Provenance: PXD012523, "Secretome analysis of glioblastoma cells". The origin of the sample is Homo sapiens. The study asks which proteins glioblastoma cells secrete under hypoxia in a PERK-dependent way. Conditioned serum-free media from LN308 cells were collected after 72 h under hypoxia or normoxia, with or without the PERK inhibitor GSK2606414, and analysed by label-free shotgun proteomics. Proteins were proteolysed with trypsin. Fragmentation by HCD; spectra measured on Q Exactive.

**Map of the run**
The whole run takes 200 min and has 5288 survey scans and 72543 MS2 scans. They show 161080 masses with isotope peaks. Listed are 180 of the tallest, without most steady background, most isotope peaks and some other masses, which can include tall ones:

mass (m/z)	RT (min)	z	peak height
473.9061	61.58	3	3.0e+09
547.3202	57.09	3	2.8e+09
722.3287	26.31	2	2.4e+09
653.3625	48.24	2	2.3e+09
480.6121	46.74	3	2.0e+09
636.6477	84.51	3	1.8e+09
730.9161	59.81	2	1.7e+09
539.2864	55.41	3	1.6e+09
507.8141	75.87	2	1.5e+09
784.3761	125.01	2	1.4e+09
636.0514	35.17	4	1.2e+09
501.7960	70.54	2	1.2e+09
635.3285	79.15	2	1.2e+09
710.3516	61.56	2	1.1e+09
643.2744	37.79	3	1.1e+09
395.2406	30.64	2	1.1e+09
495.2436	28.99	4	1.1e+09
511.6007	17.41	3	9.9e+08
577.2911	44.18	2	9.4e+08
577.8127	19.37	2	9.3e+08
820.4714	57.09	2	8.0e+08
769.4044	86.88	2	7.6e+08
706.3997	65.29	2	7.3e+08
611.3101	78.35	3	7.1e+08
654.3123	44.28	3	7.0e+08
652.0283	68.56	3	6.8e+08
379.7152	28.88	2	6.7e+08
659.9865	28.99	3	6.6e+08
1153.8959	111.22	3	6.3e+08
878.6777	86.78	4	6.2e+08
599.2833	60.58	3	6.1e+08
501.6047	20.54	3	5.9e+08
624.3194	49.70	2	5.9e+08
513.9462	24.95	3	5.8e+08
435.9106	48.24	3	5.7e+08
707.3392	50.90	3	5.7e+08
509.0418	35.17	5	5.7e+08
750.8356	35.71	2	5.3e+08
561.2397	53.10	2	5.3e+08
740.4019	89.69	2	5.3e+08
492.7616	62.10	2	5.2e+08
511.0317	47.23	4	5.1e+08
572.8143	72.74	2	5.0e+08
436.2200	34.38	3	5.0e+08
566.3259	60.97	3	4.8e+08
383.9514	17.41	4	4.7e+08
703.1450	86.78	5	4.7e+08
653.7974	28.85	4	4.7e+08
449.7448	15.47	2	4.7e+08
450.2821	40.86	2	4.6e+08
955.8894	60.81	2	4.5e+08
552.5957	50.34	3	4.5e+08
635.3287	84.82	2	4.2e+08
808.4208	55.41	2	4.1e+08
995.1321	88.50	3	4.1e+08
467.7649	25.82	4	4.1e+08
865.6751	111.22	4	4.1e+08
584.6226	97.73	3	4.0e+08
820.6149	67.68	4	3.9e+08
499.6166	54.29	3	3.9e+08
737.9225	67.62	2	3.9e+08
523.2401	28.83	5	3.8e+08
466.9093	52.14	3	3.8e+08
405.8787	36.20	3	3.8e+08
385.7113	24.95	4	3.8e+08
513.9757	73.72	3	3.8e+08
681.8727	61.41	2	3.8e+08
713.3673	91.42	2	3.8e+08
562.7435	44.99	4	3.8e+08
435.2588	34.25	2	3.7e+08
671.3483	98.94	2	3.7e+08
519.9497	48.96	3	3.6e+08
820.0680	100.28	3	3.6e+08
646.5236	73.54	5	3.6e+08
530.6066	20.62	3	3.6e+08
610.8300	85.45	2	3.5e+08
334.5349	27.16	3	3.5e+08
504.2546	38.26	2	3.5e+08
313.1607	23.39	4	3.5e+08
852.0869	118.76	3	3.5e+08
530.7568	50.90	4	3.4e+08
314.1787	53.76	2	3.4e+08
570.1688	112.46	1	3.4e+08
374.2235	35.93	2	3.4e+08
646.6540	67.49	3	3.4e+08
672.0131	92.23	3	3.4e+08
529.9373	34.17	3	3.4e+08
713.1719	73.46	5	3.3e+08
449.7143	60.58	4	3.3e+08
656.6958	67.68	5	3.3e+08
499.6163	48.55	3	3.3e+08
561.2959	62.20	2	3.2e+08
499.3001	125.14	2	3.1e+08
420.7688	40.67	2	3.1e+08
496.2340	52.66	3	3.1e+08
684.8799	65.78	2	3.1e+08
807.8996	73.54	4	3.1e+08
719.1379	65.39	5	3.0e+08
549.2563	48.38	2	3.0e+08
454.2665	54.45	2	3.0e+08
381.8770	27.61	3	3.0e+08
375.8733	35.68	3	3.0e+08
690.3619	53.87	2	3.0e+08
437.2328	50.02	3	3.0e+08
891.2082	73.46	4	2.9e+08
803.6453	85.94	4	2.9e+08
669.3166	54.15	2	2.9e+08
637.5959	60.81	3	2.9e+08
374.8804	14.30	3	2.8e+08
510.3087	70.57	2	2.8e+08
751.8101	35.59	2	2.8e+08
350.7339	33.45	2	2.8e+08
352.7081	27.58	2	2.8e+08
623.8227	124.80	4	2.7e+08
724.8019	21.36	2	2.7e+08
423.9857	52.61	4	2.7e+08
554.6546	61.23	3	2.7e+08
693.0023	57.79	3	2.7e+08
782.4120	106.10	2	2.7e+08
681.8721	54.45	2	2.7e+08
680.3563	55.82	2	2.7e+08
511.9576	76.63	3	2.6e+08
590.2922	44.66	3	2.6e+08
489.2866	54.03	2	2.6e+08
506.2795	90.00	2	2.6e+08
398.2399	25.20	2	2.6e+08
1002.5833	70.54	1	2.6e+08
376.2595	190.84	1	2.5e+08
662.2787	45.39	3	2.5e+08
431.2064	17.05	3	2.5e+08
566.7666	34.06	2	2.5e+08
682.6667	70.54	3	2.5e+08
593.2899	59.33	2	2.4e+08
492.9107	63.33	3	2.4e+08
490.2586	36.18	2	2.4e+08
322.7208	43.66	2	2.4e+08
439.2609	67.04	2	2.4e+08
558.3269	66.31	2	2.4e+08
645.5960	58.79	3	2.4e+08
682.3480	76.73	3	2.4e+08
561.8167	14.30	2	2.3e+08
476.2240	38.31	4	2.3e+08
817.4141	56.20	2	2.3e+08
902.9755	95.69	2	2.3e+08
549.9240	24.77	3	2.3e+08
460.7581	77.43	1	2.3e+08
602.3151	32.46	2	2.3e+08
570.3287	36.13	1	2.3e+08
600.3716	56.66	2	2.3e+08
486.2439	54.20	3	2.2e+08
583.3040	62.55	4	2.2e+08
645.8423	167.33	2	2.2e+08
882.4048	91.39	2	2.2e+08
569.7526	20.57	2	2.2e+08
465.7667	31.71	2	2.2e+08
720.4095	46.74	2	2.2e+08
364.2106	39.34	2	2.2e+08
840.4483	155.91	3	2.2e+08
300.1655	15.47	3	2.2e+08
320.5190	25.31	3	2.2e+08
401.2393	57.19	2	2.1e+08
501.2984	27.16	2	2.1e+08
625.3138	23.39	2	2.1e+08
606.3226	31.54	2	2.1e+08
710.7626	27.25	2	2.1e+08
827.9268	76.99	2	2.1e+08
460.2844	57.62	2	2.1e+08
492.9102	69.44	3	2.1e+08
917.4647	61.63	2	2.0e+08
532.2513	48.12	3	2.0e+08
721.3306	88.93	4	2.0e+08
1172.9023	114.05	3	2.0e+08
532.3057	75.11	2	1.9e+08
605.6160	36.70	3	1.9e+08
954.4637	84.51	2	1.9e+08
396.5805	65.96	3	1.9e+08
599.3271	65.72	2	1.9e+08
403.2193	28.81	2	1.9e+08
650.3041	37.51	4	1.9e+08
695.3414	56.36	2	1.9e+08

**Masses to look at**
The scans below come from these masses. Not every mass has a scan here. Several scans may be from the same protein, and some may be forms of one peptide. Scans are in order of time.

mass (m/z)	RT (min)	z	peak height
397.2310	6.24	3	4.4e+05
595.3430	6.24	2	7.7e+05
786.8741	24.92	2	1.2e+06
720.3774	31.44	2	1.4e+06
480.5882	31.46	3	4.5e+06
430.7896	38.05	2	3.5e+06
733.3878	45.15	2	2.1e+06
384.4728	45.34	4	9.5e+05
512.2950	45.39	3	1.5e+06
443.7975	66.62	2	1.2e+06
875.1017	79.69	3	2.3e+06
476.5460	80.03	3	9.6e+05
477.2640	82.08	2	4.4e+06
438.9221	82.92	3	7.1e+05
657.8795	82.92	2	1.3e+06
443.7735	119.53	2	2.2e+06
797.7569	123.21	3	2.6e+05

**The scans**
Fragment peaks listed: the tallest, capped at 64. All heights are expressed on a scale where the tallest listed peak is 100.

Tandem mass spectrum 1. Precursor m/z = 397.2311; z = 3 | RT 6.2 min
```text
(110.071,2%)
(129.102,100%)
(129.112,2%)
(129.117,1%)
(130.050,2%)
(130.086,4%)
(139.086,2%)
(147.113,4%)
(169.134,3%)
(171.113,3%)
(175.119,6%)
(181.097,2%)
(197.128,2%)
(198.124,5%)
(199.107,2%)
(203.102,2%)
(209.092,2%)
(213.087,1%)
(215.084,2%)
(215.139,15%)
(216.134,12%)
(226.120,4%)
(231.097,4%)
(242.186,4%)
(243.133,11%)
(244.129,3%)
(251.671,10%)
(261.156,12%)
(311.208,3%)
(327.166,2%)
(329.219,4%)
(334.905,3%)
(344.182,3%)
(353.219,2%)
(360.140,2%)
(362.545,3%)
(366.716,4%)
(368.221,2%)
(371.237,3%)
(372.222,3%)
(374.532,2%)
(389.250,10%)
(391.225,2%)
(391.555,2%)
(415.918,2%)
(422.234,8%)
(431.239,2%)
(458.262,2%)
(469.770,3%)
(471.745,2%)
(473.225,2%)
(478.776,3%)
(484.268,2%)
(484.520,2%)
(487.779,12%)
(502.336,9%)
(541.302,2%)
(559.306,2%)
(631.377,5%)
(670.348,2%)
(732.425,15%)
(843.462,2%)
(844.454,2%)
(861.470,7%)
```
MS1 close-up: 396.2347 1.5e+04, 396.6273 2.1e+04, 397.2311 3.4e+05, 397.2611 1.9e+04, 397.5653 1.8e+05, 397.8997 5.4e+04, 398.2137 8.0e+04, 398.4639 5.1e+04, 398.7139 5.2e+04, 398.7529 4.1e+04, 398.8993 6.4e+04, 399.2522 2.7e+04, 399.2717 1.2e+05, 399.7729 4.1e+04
Match: SKIETEIKNK, probability 99%
Source protein: Calcyclin-binding protein (CACYBP, Q9HB71)
Ions assigned: 147.113: y1 +K, 261.156: y2 +N, 389.250: y3 +K, 502.336: y4 +I, 251.671: y4²⁺, 631.377: y5 +E, 732.425: y6 +T, 366.716: y6²⁺, 861.470: y7 +E, 431.239: y7²⁺, 487.779: y8²⁺ +I, 368.221: y9³⁺ +K, 216.134: b2 +SK, 329.219: b3 +I, 458.262: b4 +E, 559.306: b5 +T, 129.102: y1-H2O, 130.086: y1-NH3, 244.129: y2-NH3, 372.222: y3-NH3, 843.462: y7-H2O, 422.234: y7-H2O²⁺, 478.776: y8-H2O²⁺, 198.124: b2-H2O, 199.107: b2-NH3, 311.208: b3-H2O, 541.302: b5-H2O, 391.225: prec-H2O³⁺, 391.555: prec-NH3³⁺, 203.102: internal-ET-CO, 213.087: internal-ET-H2O, 215.139: internal-IE-CO, 231.097: internal-ET, 242.186: internal-KI, 243.133: internal-IE, 344.182: internal-IET, 360.140: internal-ETE, 473.225: internal-IETE

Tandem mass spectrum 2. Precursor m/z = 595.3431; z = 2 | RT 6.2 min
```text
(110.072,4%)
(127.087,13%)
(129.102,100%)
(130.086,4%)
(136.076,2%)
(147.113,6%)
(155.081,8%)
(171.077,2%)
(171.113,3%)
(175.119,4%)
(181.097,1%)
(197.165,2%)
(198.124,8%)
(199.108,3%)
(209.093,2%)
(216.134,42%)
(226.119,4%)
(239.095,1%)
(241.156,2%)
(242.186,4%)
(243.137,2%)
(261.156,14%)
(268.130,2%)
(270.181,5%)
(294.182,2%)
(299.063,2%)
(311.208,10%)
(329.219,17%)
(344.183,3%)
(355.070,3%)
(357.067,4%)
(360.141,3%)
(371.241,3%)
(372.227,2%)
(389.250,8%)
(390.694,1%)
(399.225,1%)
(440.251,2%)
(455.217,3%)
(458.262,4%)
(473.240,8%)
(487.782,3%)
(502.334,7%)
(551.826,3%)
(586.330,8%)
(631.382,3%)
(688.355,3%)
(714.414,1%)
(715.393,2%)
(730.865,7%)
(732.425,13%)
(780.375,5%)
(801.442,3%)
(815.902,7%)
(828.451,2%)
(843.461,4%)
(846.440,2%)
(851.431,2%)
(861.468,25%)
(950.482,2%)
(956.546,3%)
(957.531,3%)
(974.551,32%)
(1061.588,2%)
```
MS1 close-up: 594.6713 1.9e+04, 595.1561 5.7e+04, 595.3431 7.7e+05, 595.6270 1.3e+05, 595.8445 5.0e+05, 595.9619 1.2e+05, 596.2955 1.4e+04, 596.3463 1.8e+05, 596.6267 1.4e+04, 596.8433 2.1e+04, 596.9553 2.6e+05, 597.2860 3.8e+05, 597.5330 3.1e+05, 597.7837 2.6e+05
The same neutral mass as scan 1, in a different charge state and at about the same time. Shared peaks include scan 1's y1, y2, y3, y4, y5, y6, y7 and y8²⁺.
Match: SKIETEIKNK, probability 99%
Source protein: Calcyclin-binding protein (CACYBP, Q9HB71)
Ions assigned: 147.113: y1 +K, 261.156: y2 +N, 389.250: y3 +K, 502.334: y4 +I, 631.382: y5 +E, 732.425: y6 +T, 861.468: y7 +E, 974.551: y8 +I, 487.782: y8²⁺, 551.826: y9²⁺ +K, 216.134: b2 +SK, 329.219: b3 +I, 458.262: b4 +E, 688.355: b6 +TE, 801.442: b7 +I, 129.102: y1-H2O, 130.086: y1-NH3, 371.241: y3-H2O, 372.227: y3-NH3, 714.414: y6-H2O, 715.393: y6-NH3, 843.461: y7-H2O, 956.546: y8-H2O, 957.531: y8-NH3, 198.124: b2-H2O, 199.108: b2-NH3, 311.208: b3-H2O, 440.251: b4-H2O, 242.186: internal-KI, 344.183: internal-IET, 360.141: internal-ETE

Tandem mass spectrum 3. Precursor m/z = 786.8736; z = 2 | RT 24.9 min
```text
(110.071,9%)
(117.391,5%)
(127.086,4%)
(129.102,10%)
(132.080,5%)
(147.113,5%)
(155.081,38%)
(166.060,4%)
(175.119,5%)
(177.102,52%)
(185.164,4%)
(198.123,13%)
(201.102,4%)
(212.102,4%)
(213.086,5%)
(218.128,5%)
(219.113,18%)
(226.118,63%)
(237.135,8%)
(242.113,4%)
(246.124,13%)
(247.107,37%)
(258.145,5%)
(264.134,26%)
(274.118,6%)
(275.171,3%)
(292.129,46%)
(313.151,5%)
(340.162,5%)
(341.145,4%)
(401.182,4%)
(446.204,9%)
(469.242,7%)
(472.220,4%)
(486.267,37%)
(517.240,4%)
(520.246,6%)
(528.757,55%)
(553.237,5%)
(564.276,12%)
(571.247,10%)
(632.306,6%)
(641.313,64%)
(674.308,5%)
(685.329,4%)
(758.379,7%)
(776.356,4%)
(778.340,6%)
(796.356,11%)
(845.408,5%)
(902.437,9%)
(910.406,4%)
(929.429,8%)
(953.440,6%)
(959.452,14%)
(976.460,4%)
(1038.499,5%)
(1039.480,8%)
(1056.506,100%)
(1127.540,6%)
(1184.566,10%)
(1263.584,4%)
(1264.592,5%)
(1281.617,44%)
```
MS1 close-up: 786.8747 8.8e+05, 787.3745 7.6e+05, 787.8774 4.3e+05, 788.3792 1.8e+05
Match: [Carbamidomethyl]-FSPGAPGGSGSQPNQK, probability 70% or anything else, probability 30%
Source protein: Zyxin (ZYX, Q15942), if the peptide is right
Ions assigned: 147.113: y1 +K, 275.171: y2 +Q, 486.267: y4 +PN, 758.379: y7 +GSQ, 845.408: y8 +S, 902.437: y9 +G, 959.452: y10 +G, 1056.506: y11 +P, 528.757: y11²⁺, 1127.540: y12 +A, 564.276: y12²⁺, 1184.566: y13 +G, 1281.617: y14 +P, 641.313: y14²⁺, 292.129: b2 +[Carbamidomethyl]-FS, 446.204: b4 +PG, 517.240: b5 +A, 129.102: y1-H2O, 258.145: y2-NH3, 469.242: y4-NH3, 1038.499: y11-H2O, 1039.480: y11-NH3, 520.246: y11-NH3²⁺, 1264.592: y14-NH3, 632.306: y14-H2O²⁺, 274.118: b2-H2O, 177.102: a1, 264.134: a2, 127.086: internal-PG-CO, 155.081: internal-PG, 198.123: internal-QP-CO, 212.102: internal-PN, 226.118: internal-QP, 242.113: internal-SPG, 313.151: internal-SQP, 340.162: internal-QPN

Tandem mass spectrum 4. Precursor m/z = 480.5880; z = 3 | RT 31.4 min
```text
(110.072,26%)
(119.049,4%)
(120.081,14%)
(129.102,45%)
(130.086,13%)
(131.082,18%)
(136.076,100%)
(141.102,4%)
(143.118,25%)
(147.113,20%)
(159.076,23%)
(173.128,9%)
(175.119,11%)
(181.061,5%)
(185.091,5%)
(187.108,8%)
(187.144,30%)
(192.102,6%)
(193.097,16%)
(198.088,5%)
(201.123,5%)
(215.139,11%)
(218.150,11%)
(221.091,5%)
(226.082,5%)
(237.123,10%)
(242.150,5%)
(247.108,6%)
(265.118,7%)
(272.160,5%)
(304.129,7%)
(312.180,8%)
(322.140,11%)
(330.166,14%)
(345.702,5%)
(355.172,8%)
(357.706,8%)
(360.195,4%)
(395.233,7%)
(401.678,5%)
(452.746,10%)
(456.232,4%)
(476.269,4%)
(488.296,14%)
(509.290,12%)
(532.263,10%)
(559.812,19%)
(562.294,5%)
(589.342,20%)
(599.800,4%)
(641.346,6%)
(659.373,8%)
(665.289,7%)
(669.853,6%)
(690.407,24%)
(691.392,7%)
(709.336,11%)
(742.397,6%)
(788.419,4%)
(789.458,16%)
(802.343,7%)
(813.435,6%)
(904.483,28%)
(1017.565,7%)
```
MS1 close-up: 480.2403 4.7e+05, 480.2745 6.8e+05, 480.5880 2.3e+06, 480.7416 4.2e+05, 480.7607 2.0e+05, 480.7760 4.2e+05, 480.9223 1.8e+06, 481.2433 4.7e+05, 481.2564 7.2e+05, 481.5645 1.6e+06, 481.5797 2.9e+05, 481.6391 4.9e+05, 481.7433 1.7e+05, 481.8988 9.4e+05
Match: TGYTLDVTTGQRK, probability 99%
Source protein: Heterogeneous nuclear ribonucleoprotein Q (SYNCRIP, O60506) (or a close relative)
Ions assigned: 147.113: y1 +K, 488.296: y4 +GQR, 589.342: y5 +T, 345.702: y6²⁺ +T, 789.458: y7 +V, 395.233: y7²⁺, 904.483: y8 +D, 452.746: y8²⁺, 1017.565: y9 +L, 509.290: y9²⁺, 559.812: y10²⁺ +T, 641.346: y11²⁺ +Y, 669.853: y12²⁺ +G, 159.076: b2 +TG, 322.140: b3 +Y, 129.102: y1-H2O, 130.086: y1-NH3, 304.129: b3-H2O, 131.082: a2, 173.128: internal-VT-CO, 187.144: internal-TL-CO, 193.097: internal-GY-CO, 201.123: internal-VT, 215.139: internal-TL, 221.091: internal-GY, 237.123: internal-YT-CO, 247.108: internal-YT-H2O, 265.118: internal-YT, 330.166: internal-TLD, 136.076: imm(Y)

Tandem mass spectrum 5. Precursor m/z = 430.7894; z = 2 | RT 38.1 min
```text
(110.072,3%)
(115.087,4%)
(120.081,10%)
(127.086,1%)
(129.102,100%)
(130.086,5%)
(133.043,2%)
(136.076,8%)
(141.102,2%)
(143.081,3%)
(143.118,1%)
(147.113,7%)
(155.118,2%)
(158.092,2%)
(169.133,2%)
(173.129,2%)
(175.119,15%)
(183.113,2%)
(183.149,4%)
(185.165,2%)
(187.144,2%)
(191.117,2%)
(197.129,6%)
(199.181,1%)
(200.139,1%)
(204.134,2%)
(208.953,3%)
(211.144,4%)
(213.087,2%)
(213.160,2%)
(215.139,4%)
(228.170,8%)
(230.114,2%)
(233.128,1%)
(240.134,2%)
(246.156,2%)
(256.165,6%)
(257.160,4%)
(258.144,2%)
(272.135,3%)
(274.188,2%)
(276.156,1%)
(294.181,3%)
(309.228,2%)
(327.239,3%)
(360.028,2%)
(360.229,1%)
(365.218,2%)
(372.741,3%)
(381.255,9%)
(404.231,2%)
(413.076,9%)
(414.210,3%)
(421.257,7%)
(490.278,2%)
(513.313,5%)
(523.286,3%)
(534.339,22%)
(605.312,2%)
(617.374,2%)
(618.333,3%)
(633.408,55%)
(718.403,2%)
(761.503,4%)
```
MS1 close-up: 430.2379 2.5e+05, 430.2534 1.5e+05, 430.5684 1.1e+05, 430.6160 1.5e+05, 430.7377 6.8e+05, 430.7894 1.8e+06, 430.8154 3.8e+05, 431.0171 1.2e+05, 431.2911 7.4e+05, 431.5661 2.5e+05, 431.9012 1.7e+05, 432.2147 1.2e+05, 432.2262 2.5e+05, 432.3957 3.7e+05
Match: VKVLFVR, probability 99%
Source protein: Heterogeneous nuclear ribonucleoprotein Q (SYNCRIP, O60506) (or a close relative)
Ions assigned: 175.119: y1 +R, 274.188: y2 +V, 421.257: y3 +F, 534.339: y4 +L, 633.408: y5 +V, 761.503: y6 +K, 381.255: y6²⁺, 228.170: b2 +VK, 327.239: b3 +V, 158.092: y1-NH3, 257.160: y2-NH3, 404.231: y3-NH3, 372.741: y6-NH3²⁺, 211.144: b2-NH3, 309.228: b3-H2O, 360.229: internal-VLF, 120.081: imm(F)

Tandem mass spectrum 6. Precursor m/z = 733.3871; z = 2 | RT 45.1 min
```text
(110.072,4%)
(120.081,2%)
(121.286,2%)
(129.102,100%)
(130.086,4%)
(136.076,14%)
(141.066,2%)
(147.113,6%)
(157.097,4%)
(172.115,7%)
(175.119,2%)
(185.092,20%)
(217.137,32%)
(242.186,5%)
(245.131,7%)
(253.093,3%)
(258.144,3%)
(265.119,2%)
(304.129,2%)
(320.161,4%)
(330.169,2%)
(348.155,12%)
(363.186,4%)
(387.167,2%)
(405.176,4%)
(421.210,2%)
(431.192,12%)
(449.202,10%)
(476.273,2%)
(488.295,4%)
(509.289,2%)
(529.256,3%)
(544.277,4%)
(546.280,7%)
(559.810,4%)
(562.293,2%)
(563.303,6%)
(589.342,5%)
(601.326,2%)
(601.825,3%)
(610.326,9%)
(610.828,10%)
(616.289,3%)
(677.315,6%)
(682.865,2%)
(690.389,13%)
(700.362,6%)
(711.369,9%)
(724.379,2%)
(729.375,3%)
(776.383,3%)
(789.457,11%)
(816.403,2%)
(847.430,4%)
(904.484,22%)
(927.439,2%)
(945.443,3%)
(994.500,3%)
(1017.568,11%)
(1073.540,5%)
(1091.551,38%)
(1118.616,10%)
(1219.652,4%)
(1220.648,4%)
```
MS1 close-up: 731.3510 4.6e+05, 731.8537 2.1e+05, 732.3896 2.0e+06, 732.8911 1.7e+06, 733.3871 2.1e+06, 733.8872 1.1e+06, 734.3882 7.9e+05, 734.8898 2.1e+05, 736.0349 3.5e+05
Against scan 4, this peptide measures about 26.02 Da heavier. The peaks in common include scan 4's y1, y4, y5, y7, y8, y9, y9²⁺ and y10²⁺. Shifted by that mass: scan 4's b2 to 185.092, b3 to 348.155.
Match: [Delta:H(2)C(2)]-TGYTLDVTTGQRK, probability 75% or anything else, probability 25%
Source protein: Heterogeneous nuclear ribonucleoprotein Q (SYNCRIP, O60506) (or a close relative), if the peptide is right
Ions assigned: 147.113: y1 +K, 488.295: y4 +GQR, 589.342: y5 +T, 690.389: y6 +T, 789.457: y7 +V, 904.484: y8 +D, 1017.568: y9 +L, 509.289: y9²⁺, 1118.616: y10 +T, 559.810: y10²⁺, 185.092: b2 +[Delta:H(2)C(2)]-TG, 348.155: b3 +Y, 449.202: b4 +T, 677.315: b6 +LD, 776.383: b7 +V, 129.102: y1-H2O, 130.086: y1-NH3, 431.192: b4-H2O, 544.277: b5-H2O, 157.097: a2, 320.161: a3, 421.210: a4, 724.379: prec-H2O²⁺, 136.076: imm(Y)

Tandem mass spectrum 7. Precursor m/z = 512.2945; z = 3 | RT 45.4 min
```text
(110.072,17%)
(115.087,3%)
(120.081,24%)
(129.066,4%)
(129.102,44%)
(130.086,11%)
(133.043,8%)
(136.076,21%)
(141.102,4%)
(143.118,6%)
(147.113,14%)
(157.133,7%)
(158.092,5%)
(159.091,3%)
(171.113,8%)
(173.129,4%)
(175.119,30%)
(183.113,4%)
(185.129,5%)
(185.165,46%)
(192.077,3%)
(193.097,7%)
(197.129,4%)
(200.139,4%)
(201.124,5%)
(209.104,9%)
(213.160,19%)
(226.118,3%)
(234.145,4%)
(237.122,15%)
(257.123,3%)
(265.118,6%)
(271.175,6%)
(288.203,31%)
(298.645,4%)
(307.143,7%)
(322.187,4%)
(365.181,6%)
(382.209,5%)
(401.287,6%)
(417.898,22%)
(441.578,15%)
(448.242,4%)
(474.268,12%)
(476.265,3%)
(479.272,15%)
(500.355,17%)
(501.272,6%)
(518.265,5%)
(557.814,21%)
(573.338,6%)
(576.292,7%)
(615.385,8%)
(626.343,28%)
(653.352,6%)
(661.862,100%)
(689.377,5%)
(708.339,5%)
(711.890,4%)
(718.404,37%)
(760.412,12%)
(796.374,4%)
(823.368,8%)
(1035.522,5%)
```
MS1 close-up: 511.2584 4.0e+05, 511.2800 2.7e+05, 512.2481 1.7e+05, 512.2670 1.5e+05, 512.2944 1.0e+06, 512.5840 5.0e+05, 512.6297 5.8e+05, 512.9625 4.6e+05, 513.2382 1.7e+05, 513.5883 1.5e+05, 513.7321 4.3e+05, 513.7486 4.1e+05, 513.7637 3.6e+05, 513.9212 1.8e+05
Match: VLAHIRDDDVIIR, probability 99%
Source protein: Disintegrin and metalloproteinase domain-containing protein 17 (ADAM17, P78536)
Ions assigned: 175.119: y1 +R, 288.203: y2 +I, 401.287: y3 +I, 500.355: y4 +V, 615.385: y5 +D, 501.272: y8²⁺ +RDD, 557.814: y9²⁺ +I, 626.343: y10²⁺ +H, 417.898: y10³⁺, 661.862: y11²⁺ +A, 441.578: y11³⁺, 718.404: y12²⁺ +L, 479.272: y12³⁺, 213.160: b2 +VL, 1035.522: b9, 518.265: b9²⁺, 158.092: y1-NH3, 271.175: y2-NH3, 653.352: y11-NH3²⁺, 185.165: a2, 157.133: internal-LA-CO, 185.129: internal-LA, 209.104: internal-AH, 322.187: internal-LAH, 110.072: imm(H)

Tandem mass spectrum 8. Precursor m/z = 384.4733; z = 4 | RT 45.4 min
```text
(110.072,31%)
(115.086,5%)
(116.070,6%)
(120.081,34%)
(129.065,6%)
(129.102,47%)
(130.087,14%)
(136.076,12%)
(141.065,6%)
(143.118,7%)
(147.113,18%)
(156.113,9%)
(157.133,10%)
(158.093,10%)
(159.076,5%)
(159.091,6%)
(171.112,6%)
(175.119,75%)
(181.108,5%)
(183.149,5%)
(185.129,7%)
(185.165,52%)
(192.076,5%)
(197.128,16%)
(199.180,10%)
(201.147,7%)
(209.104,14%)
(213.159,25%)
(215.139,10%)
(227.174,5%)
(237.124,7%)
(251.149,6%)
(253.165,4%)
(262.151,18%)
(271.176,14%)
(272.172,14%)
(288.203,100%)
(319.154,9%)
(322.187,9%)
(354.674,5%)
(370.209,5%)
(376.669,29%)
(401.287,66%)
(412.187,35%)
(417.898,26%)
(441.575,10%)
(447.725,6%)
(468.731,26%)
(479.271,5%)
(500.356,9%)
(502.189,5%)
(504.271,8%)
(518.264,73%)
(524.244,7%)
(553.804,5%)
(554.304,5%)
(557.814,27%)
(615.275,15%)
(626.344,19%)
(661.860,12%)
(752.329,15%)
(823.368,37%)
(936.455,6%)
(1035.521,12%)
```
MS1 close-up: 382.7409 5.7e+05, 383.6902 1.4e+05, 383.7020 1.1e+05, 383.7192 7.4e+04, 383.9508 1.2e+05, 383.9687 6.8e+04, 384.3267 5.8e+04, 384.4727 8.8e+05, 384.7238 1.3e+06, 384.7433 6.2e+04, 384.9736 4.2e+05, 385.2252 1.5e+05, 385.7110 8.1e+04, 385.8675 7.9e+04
The same neutral mass as scan 7, at another charge and at about the same time. Shared peaks include that scan's y3, y4, y9²⁺, y10²⁺, y10³⁺, y11²⁺, y11³⁺ and y12³⁺.
Match: VLAHIRDDDVIIR, probability 99%
Source protein: Disintegrin and metalloproteinase domain-containing protein 17 (ADAM17, P78536)
Ions assigned: 175.119: y1 +R, 288.203: y2 +I, 401.287: y3 +I, 201.147: y3²⁺, 500.356: y4 +V, 557.814: y9²⁺, 626.344: y10²⁺ +H, 417.898: y10³⁺, 661.860: y11²⁺ +A, 441.575: y11³⁺, 479.271: y12³⁺ +L, 213.159: b2 +VL, 1035.521: b9, 518.264: b9²⁺, 158.093: y1-NH3, 271.176: y2-NH3, 185.165: a2, 157.133: internal-LA-CO, 181.108: internal-AH-CO, 185.129: internal-LA, 199.180: internal-II-CO, 209.104: internal-AH, 227.174: internal-II, 251.149: internal-HI, 322.187: internal-LAH, 502.189: internal-RDDD, 110.072: imm(H)

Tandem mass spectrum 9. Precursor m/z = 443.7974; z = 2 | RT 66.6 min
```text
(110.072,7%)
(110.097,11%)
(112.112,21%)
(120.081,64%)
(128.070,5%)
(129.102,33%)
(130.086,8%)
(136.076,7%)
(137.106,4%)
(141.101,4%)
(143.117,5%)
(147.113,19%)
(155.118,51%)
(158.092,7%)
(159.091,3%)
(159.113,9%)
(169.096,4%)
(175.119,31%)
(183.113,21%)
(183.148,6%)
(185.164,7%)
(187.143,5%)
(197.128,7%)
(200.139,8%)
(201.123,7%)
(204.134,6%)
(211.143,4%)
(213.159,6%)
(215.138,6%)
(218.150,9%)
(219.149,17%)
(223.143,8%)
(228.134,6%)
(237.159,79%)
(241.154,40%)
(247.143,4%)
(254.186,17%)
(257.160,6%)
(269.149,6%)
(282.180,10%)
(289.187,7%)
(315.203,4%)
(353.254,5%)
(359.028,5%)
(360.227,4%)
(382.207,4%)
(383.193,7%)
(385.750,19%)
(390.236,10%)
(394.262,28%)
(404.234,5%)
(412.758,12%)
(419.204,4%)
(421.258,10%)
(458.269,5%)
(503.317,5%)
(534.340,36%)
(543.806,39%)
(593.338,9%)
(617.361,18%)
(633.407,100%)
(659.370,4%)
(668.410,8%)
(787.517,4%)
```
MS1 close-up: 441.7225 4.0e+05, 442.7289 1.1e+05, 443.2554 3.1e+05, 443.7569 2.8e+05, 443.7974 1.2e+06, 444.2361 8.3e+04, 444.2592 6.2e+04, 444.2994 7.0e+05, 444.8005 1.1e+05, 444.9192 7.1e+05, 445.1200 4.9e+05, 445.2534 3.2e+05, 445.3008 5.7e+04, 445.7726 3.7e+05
Match: unknown

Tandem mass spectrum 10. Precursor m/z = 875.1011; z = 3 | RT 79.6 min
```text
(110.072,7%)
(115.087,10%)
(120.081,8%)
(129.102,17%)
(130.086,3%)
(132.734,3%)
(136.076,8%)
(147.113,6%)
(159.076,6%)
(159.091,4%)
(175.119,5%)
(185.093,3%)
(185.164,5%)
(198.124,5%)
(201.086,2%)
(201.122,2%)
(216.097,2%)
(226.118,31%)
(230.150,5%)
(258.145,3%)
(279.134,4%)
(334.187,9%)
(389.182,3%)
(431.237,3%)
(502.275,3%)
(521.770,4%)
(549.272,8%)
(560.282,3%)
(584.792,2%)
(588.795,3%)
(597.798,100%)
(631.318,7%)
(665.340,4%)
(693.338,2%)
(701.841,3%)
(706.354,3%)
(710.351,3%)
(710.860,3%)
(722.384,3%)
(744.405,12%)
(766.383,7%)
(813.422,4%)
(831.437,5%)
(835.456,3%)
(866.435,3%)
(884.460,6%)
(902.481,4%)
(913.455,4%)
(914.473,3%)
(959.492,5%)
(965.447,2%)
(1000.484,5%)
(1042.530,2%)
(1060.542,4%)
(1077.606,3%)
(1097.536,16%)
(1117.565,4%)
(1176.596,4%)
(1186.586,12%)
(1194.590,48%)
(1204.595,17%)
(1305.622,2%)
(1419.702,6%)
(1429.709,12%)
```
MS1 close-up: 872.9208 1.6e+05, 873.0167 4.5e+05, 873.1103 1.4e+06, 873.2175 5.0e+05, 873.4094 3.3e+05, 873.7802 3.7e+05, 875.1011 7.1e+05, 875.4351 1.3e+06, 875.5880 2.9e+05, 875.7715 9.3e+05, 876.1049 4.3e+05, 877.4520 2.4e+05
Match: [Delta:H(2)C(2)]-LGHPEALSAGTGSPQPPSFTYAQQR, probability 75% or anything else, probability 25%
Source protein: Zyxin (ZYX, Q15942), if the peptide is right
Ions assigned: 175.119: y1 +R, 502.275: y4 +AQQ, 665.340: y5 +Y, 766.383: y6 +T, 913.455: y7 +F, 1000.484: y8 +S, 1097.536: y9 +P, 549.272: y9²⁺, 1194.590: y10 +P, 597.798: y10²⁺, 1419.702: y12 +PQ, 710.351: y12²⁺, 334.187: b3 +[Delta:H(2)C(2)]-LGH, 431.237: b4 +P, 560.282: b5 +E, 631.318: b6 +A, 744.405: b7 +L, 831.437: b8 +S, 902.481: b9 +A, 959.492: b10 +G, 1060.542: b11 +T, 1117.565: b12 +G, 1204.595: b13 +S, 1429.709: b15 +PQ, 588.795: y10-H2O²⁺, 1305.622: y11-NH3, 701.841: y12-NH3²⁺, 813.422: b8-H2O, 884.460: b9-H2O, 1042.530: b11-H2O, 521.770: b11-H2O²⁺, 1186.586: b13-H2O, 706.354: b15-H2O²⁺, 1176.596: a13, 159.076: internal-SA, 185.093: internal-SP, 198.124: internal-PQ-CO, 201.086: internal-EA, 201.122: internal-LS, 216.097: internal-SAG, 226.118: internal-PQ, 110.072: imm(H), 120.081: imm(F), 136.076: imm(Y)

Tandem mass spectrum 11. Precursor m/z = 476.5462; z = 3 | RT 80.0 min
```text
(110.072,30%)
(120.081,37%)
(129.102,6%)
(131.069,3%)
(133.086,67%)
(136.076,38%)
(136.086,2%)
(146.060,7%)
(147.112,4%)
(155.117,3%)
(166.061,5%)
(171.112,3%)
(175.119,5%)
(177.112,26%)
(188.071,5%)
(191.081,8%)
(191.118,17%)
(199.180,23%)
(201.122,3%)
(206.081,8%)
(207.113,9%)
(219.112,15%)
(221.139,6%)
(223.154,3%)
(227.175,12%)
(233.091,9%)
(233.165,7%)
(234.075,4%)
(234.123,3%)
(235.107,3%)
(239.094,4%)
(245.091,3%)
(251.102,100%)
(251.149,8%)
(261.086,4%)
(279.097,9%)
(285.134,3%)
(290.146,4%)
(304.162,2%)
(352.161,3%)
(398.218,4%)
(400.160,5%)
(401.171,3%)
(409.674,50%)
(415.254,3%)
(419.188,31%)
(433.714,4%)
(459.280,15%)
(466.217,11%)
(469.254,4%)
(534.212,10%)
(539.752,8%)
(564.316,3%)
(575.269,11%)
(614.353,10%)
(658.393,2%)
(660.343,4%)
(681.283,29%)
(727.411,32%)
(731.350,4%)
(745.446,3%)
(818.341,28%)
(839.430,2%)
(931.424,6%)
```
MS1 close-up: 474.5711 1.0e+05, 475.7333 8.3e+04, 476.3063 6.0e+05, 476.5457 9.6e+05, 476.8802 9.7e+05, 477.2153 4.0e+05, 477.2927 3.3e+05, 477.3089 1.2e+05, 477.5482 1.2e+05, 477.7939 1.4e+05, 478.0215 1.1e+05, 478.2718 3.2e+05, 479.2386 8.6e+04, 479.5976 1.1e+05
Match: DYAFIHFDERD, probability 99%
Source protein: Heterogeneous nuclear ribonucleoprotein Q (SYNCRIP, O60506)
Ions assigned: 290.146: y2 +RD, 419.188: y3 +E, 534.212: y4 +D, 681.283: y5 +F, 818.341: y6 +H, 409.674: y6²⁺, 931.424: y7 +I, 466.217: y7²⁺, 539.752: y8²⁺ +F, 575.269: y9²⁺ +A, 279.097: b2 +DY, 261.086: b2-H2O, 251.102: a2, 191.118: internal-AF-CO, 207.113: internal-YA-CO, 219.112: internal-AF, 223.154: internal-IH-CO, 235.107: internal-YA, 251.149: internal-IH, 285.134: internal-HF, 398.218: internal-FIH, 400.160: internal-HFD, 469.254: internal-AFIH, 110.072: imm(H), 120.081: imm(F), 136.076: imm(Y)

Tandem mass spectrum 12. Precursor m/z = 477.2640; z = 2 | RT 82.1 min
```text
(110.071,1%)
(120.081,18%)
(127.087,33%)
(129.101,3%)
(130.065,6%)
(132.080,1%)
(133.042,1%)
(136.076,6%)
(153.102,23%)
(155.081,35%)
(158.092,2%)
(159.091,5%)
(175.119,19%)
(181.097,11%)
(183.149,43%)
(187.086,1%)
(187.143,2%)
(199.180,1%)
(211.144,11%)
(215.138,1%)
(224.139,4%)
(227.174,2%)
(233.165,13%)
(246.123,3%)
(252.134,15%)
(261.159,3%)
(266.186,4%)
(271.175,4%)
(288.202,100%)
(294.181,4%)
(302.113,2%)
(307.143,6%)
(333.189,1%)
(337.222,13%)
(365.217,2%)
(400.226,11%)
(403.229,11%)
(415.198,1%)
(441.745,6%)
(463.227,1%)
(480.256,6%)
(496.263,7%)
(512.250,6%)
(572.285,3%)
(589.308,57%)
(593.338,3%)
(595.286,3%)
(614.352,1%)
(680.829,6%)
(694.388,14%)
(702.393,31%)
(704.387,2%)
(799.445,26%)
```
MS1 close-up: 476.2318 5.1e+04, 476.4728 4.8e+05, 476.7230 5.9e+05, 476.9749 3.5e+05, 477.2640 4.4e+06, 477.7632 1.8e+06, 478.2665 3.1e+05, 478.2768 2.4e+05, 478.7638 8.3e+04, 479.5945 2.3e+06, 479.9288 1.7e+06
Match: [Delta:H(2)C(2)]-AGPIWDLR, probability 80% or anything else, probability 20%
Source protein: Heterogeneous nuclear ribonucleoprotein Q (SYNCRIP, O60506) (or a close relative), if the peptide is right
Ions assigned: 175.119: y1 +R, 288.202: y2 +L, 403.229: y3 +D, 589.308: y4 +W, 702.393: y5 +I, 799.445: y6 +P, 400.226: y6²⁺, 155.081: b2 +[Delta:H(2)C(2)]-AG, 252.134: b3 +P, 365.217: b4 +I, 158.092: y1-NH3, 271.175: y2-NH3, 572.285: y4-NH3, 127.087: a2, 224.139: a3, 337.222: a4, 183.149: internal-PI-CO, 211.144: internal-PI, 302.113: internal-WD, 415.198: internal-IWD, 512.250: internal-PIWD, 159.091: imm(W)

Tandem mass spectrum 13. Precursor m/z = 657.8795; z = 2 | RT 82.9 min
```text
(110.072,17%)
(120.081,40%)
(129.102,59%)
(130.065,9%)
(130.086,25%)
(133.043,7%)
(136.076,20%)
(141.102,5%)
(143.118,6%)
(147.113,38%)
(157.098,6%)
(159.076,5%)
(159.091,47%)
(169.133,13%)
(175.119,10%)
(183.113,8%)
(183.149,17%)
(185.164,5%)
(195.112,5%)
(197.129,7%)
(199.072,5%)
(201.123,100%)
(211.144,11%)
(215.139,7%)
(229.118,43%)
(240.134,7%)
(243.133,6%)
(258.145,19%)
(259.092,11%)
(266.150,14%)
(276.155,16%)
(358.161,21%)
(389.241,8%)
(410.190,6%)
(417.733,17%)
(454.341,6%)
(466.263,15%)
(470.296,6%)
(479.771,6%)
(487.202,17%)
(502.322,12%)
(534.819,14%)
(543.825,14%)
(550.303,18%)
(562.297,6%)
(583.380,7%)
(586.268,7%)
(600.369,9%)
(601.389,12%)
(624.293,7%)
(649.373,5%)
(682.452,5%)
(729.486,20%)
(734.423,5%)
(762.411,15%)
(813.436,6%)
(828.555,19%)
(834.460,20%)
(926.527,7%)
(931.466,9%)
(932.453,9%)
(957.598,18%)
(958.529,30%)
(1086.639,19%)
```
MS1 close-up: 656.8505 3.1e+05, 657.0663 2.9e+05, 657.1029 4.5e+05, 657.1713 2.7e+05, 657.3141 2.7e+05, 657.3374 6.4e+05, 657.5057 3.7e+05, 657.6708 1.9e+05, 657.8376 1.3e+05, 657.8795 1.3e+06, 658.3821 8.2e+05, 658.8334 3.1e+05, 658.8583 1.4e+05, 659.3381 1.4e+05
Match: DLEEVKVLLEK, probability 99%
Source protein: Calcyclin-binding protein (CACYBP, Q9HB71)
Ions assigned: 147.113: y1 +K, 276.155: y2 +E, 389.241: y3 +L, 502.322: y4 +L, 601.389: y5 +V, 729.486: y6 +K, 828.555: y7 +V, 957.598: y8 +E, 1086.639: y9 +E, 543.825: y9²⁺, 600.369: y10²⁺ +L, 229.118: b2 +DL, 358.161: b3 +E, 487.202: b4 +E, 586.268: b5 +V, 813.436: b7 +KV, 926.527: b8 +L, 129.102: y1-H2O, 130.086: y1-NH3, 258.145: y2-H2O, 583.380: y5-H2O, 470.296: y8-H2O²⁺, 534.819: y9-H2O²⁺, 201.123: a2, 215.139: internal-LE-CO, 243.133: internal-LE, 259.092: internal-EE, 454.341: internal-KVLL

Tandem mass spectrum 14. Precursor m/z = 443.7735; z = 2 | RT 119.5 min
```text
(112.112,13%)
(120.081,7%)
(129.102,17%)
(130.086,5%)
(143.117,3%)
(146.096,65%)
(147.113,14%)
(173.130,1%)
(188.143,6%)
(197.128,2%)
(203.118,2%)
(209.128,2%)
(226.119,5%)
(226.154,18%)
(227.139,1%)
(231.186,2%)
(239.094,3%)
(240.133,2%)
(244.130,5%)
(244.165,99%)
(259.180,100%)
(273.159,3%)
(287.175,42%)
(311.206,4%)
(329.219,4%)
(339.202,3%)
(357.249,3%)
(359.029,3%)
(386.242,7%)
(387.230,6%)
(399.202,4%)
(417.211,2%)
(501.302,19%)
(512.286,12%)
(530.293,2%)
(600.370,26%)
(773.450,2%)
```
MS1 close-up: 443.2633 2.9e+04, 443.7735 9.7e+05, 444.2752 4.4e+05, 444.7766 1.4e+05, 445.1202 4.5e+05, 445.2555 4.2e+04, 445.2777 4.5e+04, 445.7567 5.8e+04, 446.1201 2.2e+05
Match: unassigned

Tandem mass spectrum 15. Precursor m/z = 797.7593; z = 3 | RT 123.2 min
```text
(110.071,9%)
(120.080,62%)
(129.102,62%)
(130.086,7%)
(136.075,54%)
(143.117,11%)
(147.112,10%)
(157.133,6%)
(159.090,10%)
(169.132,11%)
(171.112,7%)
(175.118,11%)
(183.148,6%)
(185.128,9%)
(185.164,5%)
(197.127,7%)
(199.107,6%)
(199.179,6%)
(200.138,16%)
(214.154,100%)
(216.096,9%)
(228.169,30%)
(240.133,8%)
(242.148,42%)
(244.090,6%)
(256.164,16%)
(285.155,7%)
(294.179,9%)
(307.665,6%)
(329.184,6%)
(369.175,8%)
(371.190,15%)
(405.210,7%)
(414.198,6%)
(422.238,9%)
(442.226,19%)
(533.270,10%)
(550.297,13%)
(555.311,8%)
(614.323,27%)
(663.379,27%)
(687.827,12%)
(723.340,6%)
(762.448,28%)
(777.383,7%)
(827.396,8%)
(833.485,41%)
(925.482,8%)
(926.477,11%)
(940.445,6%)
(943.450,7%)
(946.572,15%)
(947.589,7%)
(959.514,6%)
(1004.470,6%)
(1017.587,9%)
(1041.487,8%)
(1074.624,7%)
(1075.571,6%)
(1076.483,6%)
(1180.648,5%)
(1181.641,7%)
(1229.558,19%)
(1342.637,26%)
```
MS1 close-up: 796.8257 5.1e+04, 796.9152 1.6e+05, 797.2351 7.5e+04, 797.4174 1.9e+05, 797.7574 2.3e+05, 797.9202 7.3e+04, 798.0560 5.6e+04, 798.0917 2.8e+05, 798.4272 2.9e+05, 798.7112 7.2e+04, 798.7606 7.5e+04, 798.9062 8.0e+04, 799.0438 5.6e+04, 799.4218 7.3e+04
Match: [Carbamidomethyl]-AIEALKEFNEDGALAVLQQFK, probability 70% or anything else, probability 30%
Source protein: Heterogeneous nuclear ribonucleoprotein Q (SYNCRIP, O60506), if the peptide is right
Ions assigned: 147.112: y1 +K, 294.179: y2 +F, 422.238: y3 +Q, 550.297: y4 +Q, 663.379: y5 +L, 762.448: y6 +V, 833.485: y7 +A, 946.572: y8 +L, 1074.624: y10 +GA, 242.148: b2 +[Carbamidomethyl]-AI, 371.190: b3 +E, 442.226: b4 +A, 555.311: b5 +L, 959.514: b8 +KEF, 687.827: b12²⁺, 723.340: b13²⁺ +A, 129.102: y1-H2O, 130.086: y1-NH3, 405.210: y3-NH3, 533.270: y4-NH3, 214.154: a2, 143.117: internal-AV-CO, 157.133: internal-AL-CO, 171.112: internal-AV, 185.128: internal-AL, 216.096: internal-NE-CO, 244.090: internal-NE, 256.164: internal-ALA, 120.080: imm(F)

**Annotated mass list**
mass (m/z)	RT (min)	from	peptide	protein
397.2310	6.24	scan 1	SKIETEIKNK	CACYBP
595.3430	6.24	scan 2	SKIETEIKNK	CACYBP
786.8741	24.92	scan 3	[Carbamidomethyl]-FSPGAPGGSGSQPNQK (uncertain)	ZYX, if the peptide is right
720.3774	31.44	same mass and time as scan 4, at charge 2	TGYTLDVTTGQRK	SYNCRIP (or a close relative)
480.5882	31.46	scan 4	TGYTLDVTTGQRK	SYNCRIP (or a close relative)
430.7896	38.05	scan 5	VKVLFVR	SYNCRIP (or a close relative)
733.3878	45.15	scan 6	[Delta:H(2)C(2)]-TGYTLDVTTGQRK (uncertain)	SYNCRIP (or a close relative), if the peptide is right
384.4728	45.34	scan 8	VLAHIRDDDVIIR	ADAM17
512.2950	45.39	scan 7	VLAHIRDDDVIIR	ADAM17
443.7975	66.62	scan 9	unknown	-
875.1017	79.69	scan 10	[Delta:H(2)C(2)]-LGHPEALSAGTGSPQPPSFTYAQQR (uncertain)	ZYX, if the peptide is right
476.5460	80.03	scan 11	DYAFIHFDERD	SYNCRIP
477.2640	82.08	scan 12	[Delta:H(2)C(2)]-AGPIWDLR (uncertain)	SYNCRIP (or a close relative), if the peptide is right
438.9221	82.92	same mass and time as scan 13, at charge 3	DLEEVKVLLEK	CACYBP
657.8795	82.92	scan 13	DLEEVKVLLEK	CACYBP
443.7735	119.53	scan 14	unknown	-
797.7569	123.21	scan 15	[Carbamidomethyl]-AIEALKEFNEDGALAVLQQFK (uncertain)	SYNCRIP, if the peptide is right

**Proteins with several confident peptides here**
- Scans 1, 2 and 13: 2 peptides of Calcyclin-binding protein (CACYBP, Q9HB71). These scans cover residues 9-19 and 34-43 of its 228 residues.
- Scans 4, 5 and 11: 3 peptides of Heterogeneous nuclear ribonucleoprotein Q (SYNCRIP, O60506). These scans cover residues 131-143, 337-343 and 372-382 of its 623 residues. 2 of the peptides could also come from a close relative. Scans 6, 12 and 15 may belong here too.